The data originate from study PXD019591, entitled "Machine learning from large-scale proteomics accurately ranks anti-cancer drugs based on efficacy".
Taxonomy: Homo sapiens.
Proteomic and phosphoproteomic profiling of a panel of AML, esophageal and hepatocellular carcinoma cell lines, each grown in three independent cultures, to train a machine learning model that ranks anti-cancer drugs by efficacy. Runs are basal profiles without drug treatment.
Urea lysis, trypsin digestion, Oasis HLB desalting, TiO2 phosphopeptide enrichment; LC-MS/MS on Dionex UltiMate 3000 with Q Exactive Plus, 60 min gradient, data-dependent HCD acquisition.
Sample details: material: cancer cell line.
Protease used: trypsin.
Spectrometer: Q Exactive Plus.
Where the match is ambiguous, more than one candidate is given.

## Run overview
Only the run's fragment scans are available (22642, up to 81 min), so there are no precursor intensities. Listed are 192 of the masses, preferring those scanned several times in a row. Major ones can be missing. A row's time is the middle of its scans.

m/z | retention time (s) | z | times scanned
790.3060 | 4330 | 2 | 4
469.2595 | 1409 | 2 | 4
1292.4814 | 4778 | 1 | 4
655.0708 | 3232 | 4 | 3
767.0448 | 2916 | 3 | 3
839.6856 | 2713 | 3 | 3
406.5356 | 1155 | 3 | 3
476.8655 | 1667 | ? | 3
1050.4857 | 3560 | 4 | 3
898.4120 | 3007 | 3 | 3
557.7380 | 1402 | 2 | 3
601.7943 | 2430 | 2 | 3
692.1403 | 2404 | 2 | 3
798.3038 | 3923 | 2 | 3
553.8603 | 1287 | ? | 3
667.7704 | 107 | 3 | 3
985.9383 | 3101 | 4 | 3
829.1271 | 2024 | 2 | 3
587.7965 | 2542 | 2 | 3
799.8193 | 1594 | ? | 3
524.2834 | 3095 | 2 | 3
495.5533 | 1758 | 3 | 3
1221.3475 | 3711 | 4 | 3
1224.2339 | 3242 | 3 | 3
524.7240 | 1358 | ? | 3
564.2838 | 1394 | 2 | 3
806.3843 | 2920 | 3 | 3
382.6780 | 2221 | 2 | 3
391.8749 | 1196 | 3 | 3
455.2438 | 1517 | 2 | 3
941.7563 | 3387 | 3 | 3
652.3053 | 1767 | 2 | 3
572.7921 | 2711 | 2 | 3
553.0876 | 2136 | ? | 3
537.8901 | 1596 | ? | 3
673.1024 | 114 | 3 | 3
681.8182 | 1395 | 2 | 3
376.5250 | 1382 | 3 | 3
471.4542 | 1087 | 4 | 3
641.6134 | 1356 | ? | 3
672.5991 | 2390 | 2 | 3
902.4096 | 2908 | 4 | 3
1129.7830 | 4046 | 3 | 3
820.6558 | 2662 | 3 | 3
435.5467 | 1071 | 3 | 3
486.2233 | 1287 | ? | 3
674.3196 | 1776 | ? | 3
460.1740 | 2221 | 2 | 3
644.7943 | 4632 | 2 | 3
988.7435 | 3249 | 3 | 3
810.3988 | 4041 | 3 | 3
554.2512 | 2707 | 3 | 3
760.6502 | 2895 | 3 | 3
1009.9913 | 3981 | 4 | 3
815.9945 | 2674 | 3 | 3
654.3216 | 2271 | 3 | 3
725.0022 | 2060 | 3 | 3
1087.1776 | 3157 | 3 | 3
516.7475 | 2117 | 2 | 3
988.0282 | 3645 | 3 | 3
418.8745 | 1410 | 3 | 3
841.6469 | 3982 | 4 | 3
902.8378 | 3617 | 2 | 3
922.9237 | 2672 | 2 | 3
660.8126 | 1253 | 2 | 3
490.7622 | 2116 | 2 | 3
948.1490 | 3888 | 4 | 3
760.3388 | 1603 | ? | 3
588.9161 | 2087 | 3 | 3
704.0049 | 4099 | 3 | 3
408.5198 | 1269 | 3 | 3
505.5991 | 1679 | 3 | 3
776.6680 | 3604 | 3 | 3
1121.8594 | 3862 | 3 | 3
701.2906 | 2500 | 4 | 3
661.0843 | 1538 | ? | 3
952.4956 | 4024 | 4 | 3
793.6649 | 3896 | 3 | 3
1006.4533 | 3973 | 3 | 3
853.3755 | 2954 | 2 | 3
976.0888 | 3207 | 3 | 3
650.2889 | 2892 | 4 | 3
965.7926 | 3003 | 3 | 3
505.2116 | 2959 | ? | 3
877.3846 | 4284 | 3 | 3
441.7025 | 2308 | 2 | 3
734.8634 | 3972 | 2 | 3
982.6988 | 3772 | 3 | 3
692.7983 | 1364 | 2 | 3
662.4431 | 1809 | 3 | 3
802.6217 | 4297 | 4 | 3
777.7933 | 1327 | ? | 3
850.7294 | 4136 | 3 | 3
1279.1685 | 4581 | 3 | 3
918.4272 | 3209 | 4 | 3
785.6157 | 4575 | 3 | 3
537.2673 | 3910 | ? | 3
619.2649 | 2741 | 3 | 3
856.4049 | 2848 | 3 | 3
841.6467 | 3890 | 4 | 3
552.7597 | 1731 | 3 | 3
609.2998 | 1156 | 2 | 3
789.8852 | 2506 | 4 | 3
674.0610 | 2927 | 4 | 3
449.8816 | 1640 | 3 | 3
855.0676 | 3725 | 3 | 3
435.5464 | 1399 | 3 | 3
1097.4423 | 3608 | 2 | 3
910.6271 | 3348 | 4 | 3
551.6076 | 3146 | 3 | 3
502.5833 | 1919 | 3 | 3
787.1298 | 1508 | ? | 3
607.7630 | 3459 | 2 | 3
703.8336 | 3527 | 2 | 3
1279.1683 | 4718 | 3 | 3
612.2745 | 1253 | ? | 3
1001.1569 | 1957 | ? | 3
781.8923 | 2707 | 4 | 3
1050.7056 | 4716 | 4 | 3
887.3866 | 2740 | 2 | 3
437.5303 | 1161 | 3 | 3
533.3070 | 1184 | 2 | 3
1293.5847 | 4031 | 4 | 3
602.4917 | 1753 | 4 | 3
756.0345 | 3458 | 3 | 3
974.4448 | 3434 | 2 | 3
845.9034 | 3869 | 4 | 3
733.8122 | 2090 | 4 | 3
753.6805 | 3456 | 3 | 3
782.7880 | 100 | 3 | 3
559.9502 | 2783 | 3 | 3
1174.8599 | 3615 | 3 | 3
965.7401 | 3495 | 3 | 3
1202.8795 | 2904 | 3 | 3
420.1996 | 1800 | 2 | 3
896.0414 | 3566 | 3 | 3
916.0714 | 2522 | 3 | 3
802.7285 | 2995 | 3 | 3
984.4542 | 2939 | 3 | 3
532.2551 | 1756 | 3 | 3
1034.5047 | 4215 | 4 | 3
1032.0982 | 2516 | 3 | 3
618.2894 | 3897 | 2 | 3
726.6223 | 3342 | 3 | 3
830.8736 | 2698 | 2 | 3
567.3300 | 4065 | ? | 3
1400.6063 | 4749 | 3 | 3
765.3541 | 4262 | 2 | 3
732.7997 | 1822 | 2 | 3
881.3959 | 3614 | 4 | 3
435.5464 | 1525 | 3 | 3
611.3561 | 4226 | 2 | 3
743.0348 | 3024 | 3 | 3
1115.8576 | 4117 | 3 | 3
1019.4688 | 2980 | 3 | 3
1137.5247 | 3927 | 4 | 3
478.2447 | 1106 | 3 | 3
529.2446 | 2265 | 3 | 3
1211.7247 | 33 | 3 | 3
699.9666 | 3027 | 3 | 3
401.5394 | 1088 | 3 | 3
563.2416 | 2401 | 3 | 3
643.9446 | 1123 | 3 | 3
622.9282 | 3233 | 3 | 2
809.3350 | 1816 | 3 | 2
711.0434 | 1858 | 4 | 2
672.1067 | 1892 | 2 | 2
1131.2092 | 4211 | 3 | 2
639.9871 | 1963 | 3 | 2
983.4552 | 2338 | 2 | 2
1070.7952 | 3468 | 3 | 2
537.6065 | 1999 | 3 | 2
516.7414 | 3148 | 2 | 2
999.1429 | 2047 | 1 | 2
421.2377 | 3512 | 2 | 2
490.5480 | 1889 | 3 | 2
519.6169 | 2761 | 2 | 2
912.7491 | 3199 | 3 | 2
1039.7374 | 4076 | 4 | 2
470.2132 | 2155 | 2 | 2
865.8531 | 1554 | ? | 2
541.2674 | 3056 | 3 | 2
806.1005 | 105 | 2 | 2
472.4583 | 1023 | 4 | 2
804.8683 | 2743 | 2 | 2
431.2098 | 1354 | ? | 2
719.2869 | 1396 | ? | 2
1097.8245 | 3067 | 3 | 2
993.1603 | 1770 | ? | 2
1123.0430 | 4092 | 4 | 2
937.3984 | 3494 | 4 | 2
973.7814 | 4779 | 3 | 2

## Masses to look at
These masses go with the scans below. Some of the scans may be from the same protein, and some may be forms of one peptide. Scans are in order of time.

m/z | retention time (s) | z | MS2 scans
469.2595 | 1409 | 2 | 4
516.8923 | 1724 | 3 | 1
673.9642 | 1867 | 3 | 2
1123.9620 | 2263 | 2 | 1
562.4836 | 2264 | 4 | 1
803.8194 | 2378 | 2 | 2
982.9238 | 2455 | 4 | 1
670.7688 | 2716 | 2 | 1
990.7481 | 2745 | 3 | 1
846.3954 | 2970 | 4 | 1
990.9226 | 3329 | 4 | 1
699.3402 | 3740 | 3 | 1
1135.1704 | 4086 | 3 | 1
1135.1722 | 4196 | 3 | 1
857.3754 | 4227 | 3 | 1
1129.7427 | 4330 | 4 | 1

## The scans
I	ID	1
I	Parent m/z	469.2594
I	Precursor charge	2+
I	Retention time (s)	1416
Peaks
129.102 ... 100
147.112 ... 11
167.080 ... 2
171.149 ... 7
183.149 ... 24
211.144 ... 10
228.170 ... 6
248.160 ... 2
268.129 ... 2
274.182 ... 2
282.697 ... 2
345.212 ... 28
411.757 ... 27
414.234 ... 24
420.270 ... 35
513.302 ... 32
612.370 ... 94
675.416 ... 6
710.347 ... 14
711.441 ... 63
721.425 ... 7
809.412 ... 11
Putative IDs:
#1 KVVVS(ph)PTK, probability 99%
Peak labels:
129.102 → y1-H2O
612.370 → y6-H3PO4
711.441 → y7-H3PO4
420.270 → precursor-H3PO4 2+
513.302 → y5-H3PO4
345.212 → y3
414.234 → y4-H3PO4
710.347 → y6
809.412 → y7
147.112 → y1
211.144 → b2-NH3
228.170 → b2
248.160 → y2

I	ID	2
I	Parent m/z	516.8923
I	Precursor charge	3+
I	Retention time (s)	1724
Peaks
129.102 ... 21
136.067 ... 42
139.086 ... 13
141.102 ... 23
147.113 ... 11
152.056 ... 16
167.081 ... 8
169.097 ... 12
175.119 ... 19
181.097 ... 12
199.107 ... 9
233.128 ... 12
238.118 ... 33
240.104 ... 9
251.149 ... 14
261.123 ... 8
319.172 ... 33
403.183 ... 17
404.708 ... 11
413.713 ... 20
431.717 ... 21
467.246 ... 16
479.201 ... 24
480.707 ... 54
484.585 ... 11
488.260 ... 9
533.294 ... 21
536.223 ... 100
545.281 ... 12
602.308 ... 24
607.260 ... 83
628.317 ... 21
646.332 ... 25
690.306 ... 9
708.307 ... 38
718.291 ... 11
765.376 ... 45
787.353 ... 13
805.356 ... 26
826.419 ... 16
Putative IDs:
#1 S(ph)PALHGTPTAGC(cam)GSR, probability 99%
Peak labels:
536.223 → y5
607.260 → y6
708.307 → y7
238.118 → b3-H3PO4
319.172 → y3
805.356 → y8
646.332 → b7-H3PO4
479.201 → y4
141.102 → internal PA-CO
175.119 → y1
403.183 → y8 2+
251.149 → internal LH
787.353 → y8-H2O
181.097 → internal TP-H2O
545.281 → b6-H3PO4
169.097 → internal PA
199.107 → internal TP
240.104 → y4 2+
488.260 → b5-H3PO4
167.081 → b2-H3PO4

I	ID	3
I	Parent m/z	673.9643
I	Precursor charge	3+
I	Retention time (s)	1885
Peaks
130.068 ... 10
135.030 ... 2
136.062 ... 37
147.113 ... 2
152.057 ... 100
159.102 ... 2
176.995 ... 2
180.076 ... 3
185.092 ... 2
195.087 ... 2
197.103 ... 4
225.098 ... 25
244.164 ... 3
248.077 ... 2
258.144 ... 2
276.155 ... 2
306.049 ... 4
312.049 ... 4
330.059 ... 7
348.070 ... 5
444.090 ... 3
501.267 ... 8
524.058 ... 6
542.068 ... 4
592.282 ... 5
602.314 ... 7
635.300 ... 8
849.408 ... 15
Putative IDs:
#1 HSPSTTWS(ph)PNKDTPQEK, probability 65%
#2 HSPS(ph)TTWSPNKDTPQEK, probability 10%
#3 HSPSTT(ph)WSPNKDTPQEK, probability 5%
Peak labels (best match):
225.098 → b2
849.408 → y15-H3PO4 2+
130.068 → y2-NH3 2+
501.267 → y4
602.314 → y5
197.103 → a2
276.155 → y2
258.144 → y2-H2O
147.113 → y1

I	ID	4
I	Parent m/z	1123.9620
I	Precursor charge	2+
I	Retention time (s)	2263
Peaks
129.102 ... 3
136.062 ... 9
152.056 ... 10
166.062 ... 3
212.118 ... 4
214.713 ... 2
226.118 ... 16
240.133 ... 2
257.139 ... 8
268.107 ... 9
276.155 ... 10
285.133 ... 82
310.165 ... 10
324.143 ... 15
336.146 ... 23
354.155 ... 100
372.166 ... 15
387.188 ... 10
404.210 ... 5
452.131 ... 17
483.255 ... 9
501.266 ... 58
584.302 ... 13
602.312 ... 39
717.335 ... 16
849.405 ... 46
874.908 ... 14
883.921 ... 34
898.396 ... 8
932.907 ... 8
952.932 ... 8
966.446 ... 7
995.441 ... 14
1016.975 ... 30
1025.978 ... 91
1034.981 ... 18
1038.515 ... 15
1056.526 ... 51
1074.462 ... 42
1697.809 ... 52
Putative IDs:
#1 FHS(ph)PSTTWS(ph)PNKDTPQEK, probability 80%
Peak labels:
354.155 → b3-H3PO4
285.133 → b2
501.266 → y4
1697.809 → y15-H3PO4
1056.526 → y9
849.405 → y15-H3PO4 2+
602.312 → y5
452.131 → b3
226.118 → internal PQ
717.335 → y6
1038.515 → y9-H2O
584.302 → y5-H2O
387.188 → y3-NH3
276.155 → y2
483.255 → y4-H2O
257.139 → a2
898.396 → y15 2+
932.907 → y16-H3PO4 2+
404.210 → y3
129.102 → y1-H2O

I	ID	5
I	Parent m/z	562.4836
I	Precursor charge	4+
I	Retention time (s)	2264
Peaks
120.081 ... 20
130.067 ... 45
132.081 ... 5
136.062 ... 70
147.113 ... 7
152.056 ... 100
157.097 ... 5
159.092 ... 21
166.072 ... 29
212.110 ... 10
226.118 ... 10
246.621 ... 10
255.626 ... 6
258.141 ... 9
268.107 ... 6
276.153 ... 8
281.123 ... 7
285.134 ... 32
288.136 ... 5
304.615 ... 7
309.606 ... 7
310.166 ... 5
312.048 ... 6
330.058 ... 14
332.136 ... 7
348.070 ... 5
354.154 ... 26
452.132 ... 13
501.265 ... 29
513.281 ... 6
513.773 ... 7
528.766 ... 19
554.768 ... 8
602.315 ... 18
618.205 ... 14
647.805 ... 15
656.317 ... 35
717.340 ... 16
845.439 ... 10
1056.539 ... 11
Putative IDs:
#1 FHS(ph)PSTTWS(ph)PNKDTPQEK, probability 85%
#2 FHS(ph)PS(ph)TTWSPNKDTPQEK, probability 10%
Peak labels (best match):
130.067 → y2-NH3 2+
656.317 → y11-H3PO4 2+
285.134 → b2
501.265 → y4
354.154 → b3-H3PO4
159.092 → imm(W)
120.081 → imm(F)
528.766 → y9 2+
602.315 → y5
717.340 → y6
618.205 → b5-H2O
452.132 → b3
1056.539 → y9
226.118 → internal PQ
845.439 → y7
258.141 → y2-H2O
276.153 → y2
147.113 → y1
309.606 → b5-H2O 2+
288.136 → internal TW

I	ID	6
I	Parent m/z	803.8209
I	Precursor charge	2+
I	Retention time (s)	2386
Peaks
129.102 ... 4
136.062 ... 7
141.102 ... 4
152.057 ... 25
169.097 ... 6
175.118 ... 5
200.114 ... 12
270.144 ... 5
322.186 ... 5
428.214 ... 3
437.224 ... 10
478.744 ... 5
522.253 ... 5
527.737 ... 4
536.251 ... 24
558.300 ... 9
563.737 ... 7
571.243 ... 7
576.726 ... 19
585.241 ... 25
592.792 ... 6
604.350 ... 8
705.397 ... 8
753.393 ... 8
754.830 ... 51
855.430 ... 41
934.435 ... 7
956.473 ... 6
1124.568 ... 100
Putative IDs: unassigned

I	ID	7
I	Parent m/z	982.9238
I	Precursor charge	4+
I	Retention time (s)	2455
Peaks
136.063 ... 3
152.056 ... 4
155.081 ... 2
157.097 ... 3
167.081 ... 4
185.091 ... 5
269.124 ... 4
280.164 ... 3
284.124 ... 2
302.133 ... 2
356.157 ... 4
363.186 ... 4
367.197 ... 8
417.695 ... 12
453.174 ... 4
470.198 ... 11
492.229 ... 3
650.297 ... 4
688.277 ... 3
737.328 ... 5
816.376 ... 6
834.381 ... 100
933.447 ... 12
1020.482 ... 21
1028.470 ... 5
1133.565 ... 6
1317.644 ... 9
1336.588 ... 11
Putative IDs:
#1 AETASQSQRS(ph)PISDNSGC(cam)DAPGNSNPSLSVPSSAESEK, probability 55%
#2 AETAS(ph)QSQRSPISDNSGC(cam)DAPGNSNPSLSVPSSAESEK, probability 15%
#3 AETASQS(ph)QRSPISDNSGC(cam)DAPGNSNPSLSVPSSAESEK, probability 15%
Peak labels (best match):
834.381 → y8
1020.482 → y10
417.695 → y8 2+
933.447 → y9
470.198 → internal PGNSN
1336.588 → b12
1317.644 → y13
1133.565 → y11
816.376 → y8-H2O
737.328 → y7
185.091 → internal PS
1028.470 → b10-H3PO4
167.081 → internal PS-H2O
269.124 → internal PGN
650.297 → y6
356.157 → internal PGNS
363.186 → y3
157.097 → internal PS-CO
492.229 → y4
284.124 → b3-H2O
155.081 → internal PG
302.133 → b3

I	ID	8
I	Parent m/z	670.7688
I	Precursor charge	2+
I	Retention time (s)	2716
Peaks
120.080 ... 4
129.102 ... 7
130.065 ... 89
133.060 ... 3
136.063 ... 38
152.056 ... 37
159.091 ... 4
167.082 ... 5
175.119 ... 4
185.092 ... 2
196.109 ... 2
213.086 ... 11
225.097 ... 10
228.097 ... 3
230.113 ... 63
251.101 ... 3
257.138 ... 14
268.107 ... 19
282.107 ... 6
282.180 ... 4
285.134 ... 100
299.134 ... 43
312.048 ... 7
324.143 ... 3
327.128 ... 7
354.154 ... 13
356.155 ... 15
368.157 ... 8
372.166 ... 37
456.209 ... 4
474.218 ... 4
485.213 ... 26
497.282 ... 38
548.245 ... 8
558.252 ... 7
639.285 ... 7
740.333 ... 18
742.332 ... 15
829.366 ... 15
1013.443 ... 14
Putative IDs:
#1 FHSPSTTWS(ph)PN, probability 98%
Peak labels:
285.134 → b2
230.113 → y2
299.134 → y3-H3PO4
372.166 → b3
485.213 → y4-H3PO4
740.333 → b7-H2O
1013.443 → b9-H3PO4
257.138 → a2
354.154 → b3-H2O
213.086 → y2-NH3
225.097 → internal HS
548.245 → y10-H3PO4 2+
639.285 → b6-H2O
167.082 → internal SP-H2O
120.080 → imm(F)
159.091 → imm(W)
133.060 → y1
185.092 → internal SP

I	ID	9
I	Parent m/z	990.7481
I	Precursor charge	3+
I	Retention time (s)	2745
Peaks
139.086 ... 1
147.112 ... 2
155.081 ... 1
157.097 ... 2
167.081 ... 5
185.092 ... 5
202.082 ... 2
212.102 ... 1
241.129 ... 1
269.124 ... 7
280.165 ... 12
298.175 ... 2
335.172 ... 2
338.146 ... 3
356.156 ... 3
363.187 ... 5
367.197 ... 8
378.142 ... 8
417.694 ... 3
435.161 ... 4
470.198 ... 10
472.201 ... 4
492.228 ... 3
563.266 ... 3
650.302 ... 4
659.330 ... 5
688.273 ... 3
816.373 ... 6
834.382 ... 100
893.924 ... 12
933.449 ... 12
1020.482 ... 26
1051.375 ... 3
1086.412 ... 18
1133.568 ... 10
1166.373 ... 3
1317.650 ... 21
Putative IDs:
#1 S(ph)PISDNSGC(cam)DAPGNSNPSLSVPSSAESEK, probability 60%
#2 SPIS(ph)DNSGC(cam)DAPGNSNPSLSVPSSAESEK, probability 25%
#3 SPISDNS(ph)GC(cam)DAPGNSNPSLSVPSSAESEK, probability 15%
Peak labels (best match):
834.382 → y8
1020.482 → y10
1317.650 → y13
1086.412 → b11-H3PO4
933.449 → y9
893.924 → y18 2+
280.165 → b3-H3PO4
1133.568 → y11
470.198 → internal PGNSN
367.197 → b4-H3PO4
378.142 → b3
269.124 → internal PGN
816.373 → y8-H2O
363.187 → y3
167.081 → b2-H3PO4
185.092 → internal PS
659.330 → y13 2+
472.201 → internal PSSAE
650.302 → y6
356.156 → internal PGNS
1166.373 → b11-H2O
492.228 → y4
417.694 → y8 2+
563.266 → y5
298.175 → internal PIS
157.097 → internal PS-CO
202.082 → internal NS
147.112 → y1
155.081 → internal PG
212.102 → internal NP

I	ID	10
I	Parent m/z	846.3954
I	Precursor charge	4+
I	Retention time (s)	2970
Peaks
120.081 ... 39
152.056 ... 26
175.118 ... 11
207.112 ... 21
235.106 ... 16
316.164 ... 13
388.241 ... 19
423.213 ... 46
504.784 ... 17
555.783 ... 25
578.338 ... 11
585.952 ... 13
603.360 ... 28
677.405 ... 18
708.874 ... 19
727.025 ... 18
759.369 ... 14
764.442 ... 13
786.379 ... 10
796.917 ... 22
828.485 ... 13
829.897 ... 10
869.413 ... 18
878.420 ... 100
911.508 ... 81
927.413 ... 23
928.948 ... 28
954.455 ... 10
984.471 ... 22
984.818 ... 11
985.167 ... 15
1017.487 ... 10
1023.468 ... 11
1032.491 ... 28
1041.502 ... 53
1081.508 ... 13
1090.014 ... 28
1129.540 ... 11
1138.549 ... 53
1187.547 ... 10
Putative IDs:
#1 FSVIRPQT(ph)PPPQTPSSC(cam)LTPVS(ph)PGTSDGRR, probability 80%
#2 FSVIRPQT(ph)PPPQTPSSC(cam)LT(ph)PVSPGTSDGRR, probability 5%
Peak labels (best match):
878.420 → y17-H3PO4 2+
911.508 → b8-H3PO4
1041.502 → y20-H3PO4 2+
1138.549 → y22-H3PO4 2+
423.213 → y8 2+
120.081 → imm(F)
928.948 → y18-H3PO4 2+
603.360 → b5
555.783 → y11-H3PO4 2+
927.413 → y17 2+
207.112 → a2
388.241 → y3
504.784 → b9-H3PO4 2+
235.106 → b2
316.164 → b3-H2O
175.118 → y1
1187.547 → y22 2+
786.379 → y15-H3PO4 2+
829.897 → y16-H3PO4 2+

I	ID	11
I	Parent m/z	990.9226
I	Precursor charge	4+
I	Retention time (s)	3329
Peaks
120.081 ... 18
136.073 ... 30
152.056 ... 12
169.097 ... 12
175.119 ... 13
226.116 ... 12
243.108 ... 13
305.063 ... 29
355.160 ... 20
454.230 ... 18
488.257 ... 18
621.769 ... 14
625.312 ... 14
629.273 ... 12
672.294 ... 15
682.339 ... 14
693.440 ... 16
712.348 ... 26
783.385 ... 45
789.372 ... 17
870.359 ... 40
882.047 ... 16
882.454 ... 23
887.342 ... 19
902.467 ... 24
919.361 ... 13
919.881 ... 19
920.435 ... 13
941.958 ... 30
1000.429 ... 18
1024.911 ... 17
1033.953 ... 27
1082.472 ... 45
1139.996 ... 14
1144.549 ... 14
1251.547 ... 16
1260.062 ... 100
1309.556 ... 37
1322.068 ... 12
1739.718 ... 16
Putative IDs:
#1 HS(ph)PPGPSFLNQTPAGEVVEVGDS(ph)DDEQEVASHQANR, probability 90%
Peak labels:
783.385 → y7
870.359 → y16-H3PO4 2+
1309.556 → y24 2+
305.063 → b2
1033.953 → y19-H3PO4 2+
712.348 → y6
882.454 → y8
355.160 → internal PAGE
887.342 → b8
488.257 → y4
454.230 → internal PAGEV
120.081 → imm(F)
1000.429 → b9
789.372 → b8-H3PO4
1739.718 → y16-H3PO4
672.294 → b12 2+
625.312 → y5
1144.549 → b11-H3PO4
1139.996 → b22-NH3 2+
621.769 → b11 2+
175.119 → y1
919.361 → y16 2+
243.108 → internal NQ
169.097 → internal PA

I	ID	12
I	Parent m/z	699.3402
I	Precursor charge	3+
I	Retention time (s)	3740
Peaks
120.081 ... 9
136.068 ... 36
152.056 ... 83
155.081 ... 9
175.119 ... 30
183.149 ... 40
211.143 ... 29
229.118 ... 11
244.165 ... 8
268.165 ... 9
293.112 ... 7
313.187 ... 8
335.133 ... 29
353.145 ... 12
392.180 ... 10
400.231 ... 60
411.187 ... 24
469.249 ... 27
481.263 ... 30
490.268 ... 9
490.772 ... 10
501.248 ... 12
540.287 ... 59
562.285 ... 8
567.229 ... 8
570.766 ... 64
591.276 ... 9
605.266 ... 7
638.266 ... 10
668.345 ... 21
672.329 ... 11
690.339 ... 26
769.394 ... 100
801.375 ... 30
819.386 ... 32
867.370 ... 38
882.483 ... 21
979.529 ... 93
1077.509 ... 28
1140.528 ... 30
Putative IDs:
#1 QALDYVELSPLTQAS(ph)PQR, probability 99%
Peak labels:
769.394 → y7-H3PO4
979.529 → y9-H3PO4
400.231 → y3
540.287 → y5-H3PO4
183.149 → internal PL-CO
867.370 → y7
819.386 → b7
175.119 → y1
801.375 → b7-H2O
211.143 → internal PL
1077.509 → y9
469.249 → y4-H3PO4
690.339 → b6
411.187 → b4-NH3
882.483 → y8-H3PO4
668.345 → y6-H3PO4
672.329 → b6-H2O
229.118 → internal LD
490.772 → y9-H3PO4 2+ 13C
392.180 → internal LDY
638.266 → y5
490.268 → y9-H3PO4 2+
591.276 → b5
567.229 → y4
313.187 → b3

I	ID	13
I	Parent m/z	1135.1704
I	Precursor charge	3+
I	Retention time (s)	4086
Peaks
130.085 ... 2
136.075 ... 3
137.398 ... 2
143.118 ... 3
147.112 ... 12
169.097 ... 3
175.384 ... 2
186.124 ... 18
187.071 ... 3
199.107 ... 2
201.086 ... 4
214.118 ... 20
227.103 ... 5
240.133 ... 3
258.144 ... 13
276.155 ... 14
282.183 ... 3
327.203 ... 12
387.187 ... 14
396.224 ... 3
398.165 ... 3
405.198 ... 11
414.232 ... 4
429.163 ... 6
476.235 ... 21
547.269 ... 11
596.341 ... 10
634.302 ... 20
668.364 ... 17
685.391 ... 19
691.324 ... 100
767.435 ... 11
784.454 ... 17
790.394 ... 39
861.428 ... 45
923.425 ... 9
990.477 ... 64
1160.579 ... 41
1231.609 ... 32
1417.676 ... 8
Putative IDs:
#1 NVLSSLAVYAEDS(ph)EPESDGEAGIEAVGSAAEEK, probability 85%
#2 NVLSSLAVY(ph)AEDSEPESDGEAGIEAVGSAAEEK, probability 5%
#3 NVLSSLAVYAEDSEPES(ph)DGEAGIEAVGSAAEEK, probability 5%
Peak labels (best match):
691.324 → y7
990.477 → y10
861.428 → y9
1160.579 → y12
790.394 → y8
1231.609 → y13
476.235 → y4
214.118 → b2
634.302 → y6
685.391 → b7
186.124 → a2
668.364 → b7-NH3
784.454 → b8
276.155 → y2
387.187 → y3-H2O
258.144 → y2-H2O
327.203 → b3
147.112 → y1
767.435 → b8-NH3
547.269 → y5
405.198 → y3
596.341 → b6-H2O
923.425 → y19 2+
1417.676 → y15
429.163 → internal PESD
227.103 → internal EP
201.086 → internal AE
414.232 → b4
187.071 → internal GE
396.224 → b4-H2O
136.075 → imm(Y)
130.085 → y1-NH3
199.107 → internal EP-CO

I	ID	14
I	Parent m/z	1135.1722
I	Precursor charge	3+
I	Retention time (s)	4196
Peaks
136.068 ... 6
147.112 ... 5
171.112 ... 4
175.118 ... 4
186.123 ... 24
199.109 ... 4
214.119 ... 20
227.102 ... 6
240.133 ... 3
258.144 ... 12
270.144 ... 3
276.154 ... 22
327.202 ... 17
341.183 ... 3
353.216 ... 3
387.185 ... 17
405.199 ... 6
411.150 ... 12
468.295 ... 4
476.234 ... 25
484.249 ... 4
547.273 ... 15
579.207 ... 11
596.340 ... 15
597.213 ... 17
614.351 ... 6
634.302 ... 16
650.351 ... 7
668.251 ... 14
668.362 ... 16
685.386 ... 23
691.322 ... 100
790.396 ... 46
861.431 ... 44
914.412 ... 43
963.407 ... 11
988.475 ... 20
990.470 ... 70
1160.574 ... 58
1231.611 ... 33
Same precursor as scan 13, but 2 min later. A modification may sit on another residue here, which would move the fragments between the two sites. Recurring here: that scan's y5, y6, y7, y8, y9, y10, y12 and y13.
Putative IDs:
#1 NVLSSLAVYAEDSEPES(ph)DGEAGIEAVGSAAEEK, probability 98%
Peak labels:
691.322 → y7
990.470 → y10
1160.574 → y12
790.396 → y8
861.431 → y9
914.412 → y19-H3PO4 2+
1231.611 → y13
476.234 → y4
186.123 → a2
685.386 → b7
276.154 → y2
214.119 → b2
327.202 → b3
387.185 → y3-H2O
668.362 → b7-NH3
634.302 → y6
547.273 → y5
596.340 → b6-H2O
258.144 → y2-H2O
963.407 → y19 2+
405.199 → y3
614.351 → b6
227.102 → internal EP
147.112 → y1
171.112 → internal AV
199.109 → internal EP-CO

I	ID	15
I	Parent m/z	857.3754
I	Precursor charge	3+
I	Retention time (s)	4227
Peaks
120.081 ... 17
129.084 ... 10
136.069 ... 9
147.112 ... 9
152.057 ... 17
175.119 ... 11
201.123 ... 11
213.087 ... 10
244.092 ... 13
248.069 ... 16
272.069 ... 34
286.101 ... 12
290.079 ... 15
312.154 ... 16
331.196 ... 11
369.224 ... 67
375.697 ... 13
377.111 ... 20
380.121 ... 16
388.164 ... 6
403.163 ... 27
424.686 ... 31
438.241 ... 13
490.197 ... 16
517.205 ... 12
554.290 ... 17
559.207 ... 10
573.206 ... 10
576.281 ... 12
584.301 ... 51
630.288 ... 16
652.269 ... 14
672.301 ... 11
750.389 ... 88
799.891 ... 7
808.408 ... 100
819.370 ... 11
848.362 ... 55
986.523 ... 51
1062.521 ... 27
Putative IDs:
#1 SC(cam)ELFSIIDVDADQEPSQS(ph)PPR, probability 85%
Peak labels:
750.389 → y7-H3PO4
369.224 → y3
848.362 → y7
424.686 → y7 2+
403.163 → internal C(cam)EL
377.111 → b3
120.081 → imm(F)
490.197 → b4
248.069 → b2
438.241 → y4-H3PO4
375.697 → y7-H3PO4 2+
175.119 → y1
819.370 → b7-H2O

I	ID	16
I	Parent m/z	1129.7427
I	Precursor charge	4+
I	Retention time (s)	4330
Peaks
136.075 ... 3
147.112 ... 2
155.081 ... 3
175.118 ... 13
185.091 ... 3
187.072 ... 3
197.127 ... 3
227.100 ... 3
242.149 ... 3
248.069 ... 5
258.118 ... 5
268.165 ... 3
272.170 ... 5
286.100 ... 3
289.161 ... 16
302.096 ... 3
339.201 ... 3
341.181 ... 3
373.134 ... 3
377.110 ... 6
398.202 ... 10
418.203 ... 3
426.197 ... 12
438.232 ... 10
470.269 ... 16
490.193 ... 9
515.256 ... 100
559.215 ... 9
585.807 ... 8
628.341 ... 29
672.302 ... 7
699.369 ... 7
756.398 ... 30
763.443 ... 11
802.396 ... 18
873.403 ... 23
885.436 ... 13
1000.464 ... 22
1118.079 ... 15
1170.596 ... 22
Putative IDs:
#1 SC(cam)ELFS(ph)IIDVDADQEPSQS(ph)PPRSEAVLQQEDEGALPENR, probability 35%
#2 SC(cam)ELFSIIDVDADQEPSQS(ph)PPRS(ph)EAVLQQEDEGALPENR, probability 15%
#3 SC(cam)ELFSIIDVDADQEPS(ph)QS(ph)PPRSEAVLQQEDEGALPENR, probability 15%
#4 SC(cam)ELFS(ph)IIDVDADQEPSQSPPRS(ph)EAVLQQEDEGALPENR, probability 10%
Peak labels (best match):
515.256 → y4
756.398 → y7
628.341 → y5
1000.464 → y9
289.161 → y2
175.118 → y1
885.436 → y8
490.193 → b4
699.369 → y6
377.110 → b3
248.069 → b2
227.100 → internal EP
302.096 → internal DAD
418.203 → y3
339.201 → internal GALP
242.149 → internal LQ
373.134 → internal DQE
185.091 → internal PS
187.072 → internal DA
341.181 → y6-H2O 2+

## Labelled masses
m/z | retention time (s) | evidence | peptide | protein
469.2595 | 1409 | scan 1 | KVVVS(ph)PTK | NCL
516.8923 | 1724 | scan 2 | S(ph)PALHGTPTAGC(cam)GSR | SLX4
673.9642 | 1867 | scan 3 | HSPSTTWS(ph)PNKDTPQEK (site uncertain) | SCAF11
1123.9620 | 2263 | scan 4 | FHS(ph)PSTTWS(ph)PNKDTPQEK (uncertain) | SCAF11, if the peptide is right
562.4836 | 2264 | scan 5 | FHS(ph)PSTTWS(ph)PNKDTPQEK (site uncertain) | SCAF11
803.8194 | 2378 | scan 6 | not assigned | -
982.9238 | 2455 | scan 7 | AETASQSQRS(ph)PISDNSGC(cam)DAPGNSNPSLSVPSSAESEK (site uncertain) | SCAF11
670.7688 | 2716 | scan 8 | FHSPSTTWS(ph)PN | SCAF11
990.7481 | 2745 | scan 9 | S(ph)PISDNSGC(cam)DAPGNSNPSLSVPSSAESEK (site uncertain) | SCAF11
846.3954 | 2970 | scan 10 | FSVIRPQT(ph)PPPQTPSSC(cam)LTPVS(ph)PGTSDGRR (site uncertain) | SLX4
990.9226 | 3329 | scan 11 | HS(ph)PPGPSFLNQTPAGEVVEVGDS(ph)DDEQEVASHQANR | SLX4
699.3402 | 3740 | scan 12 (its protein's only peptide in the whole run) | QALDYVELSPLTQAS(ph)PQR | TRIOBP (rests on one peptide)
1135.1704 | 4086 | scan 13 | NVLSSLAVYAEDS(ph)EPESDGEAGIEAVGSAAEEK (site uncertain) | SAP30BP
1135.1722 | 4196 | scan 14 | NVLSSLAVYAEDSEPES(ph)DGEAGIEAVGSAAEEK | SAP30BP
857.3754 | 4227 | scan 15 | SC(cam)ELFSIIDVDADQEPSQS(ph)PPR | SLX4
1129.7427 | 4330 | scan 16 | SC(cam)ELFS(ph)IIDVDADQEPSQS(ph)PPRSEAVLQQEDEGALPENR (only a guess) | SLX4, if the peptide is right

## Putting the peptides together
- Scans 2, 10, 11 and 15: 4 peptides of Structure-specific endonuclease subunit SLX4 (SLX4, Q8IY92). These scans cover residues 584-598, 1188-1209, 1308-1337 and 1376-1411 of its 1834 residues. Scan 16 may belong here too.
- Scans 3, 5, 7, 8 and 9: 5 peptides of Protein SCAF11 (SCAF11, Q99590). These scans cover residues 329-366 and 794-811 of its 1463 residues. Scan 4 may belong here too.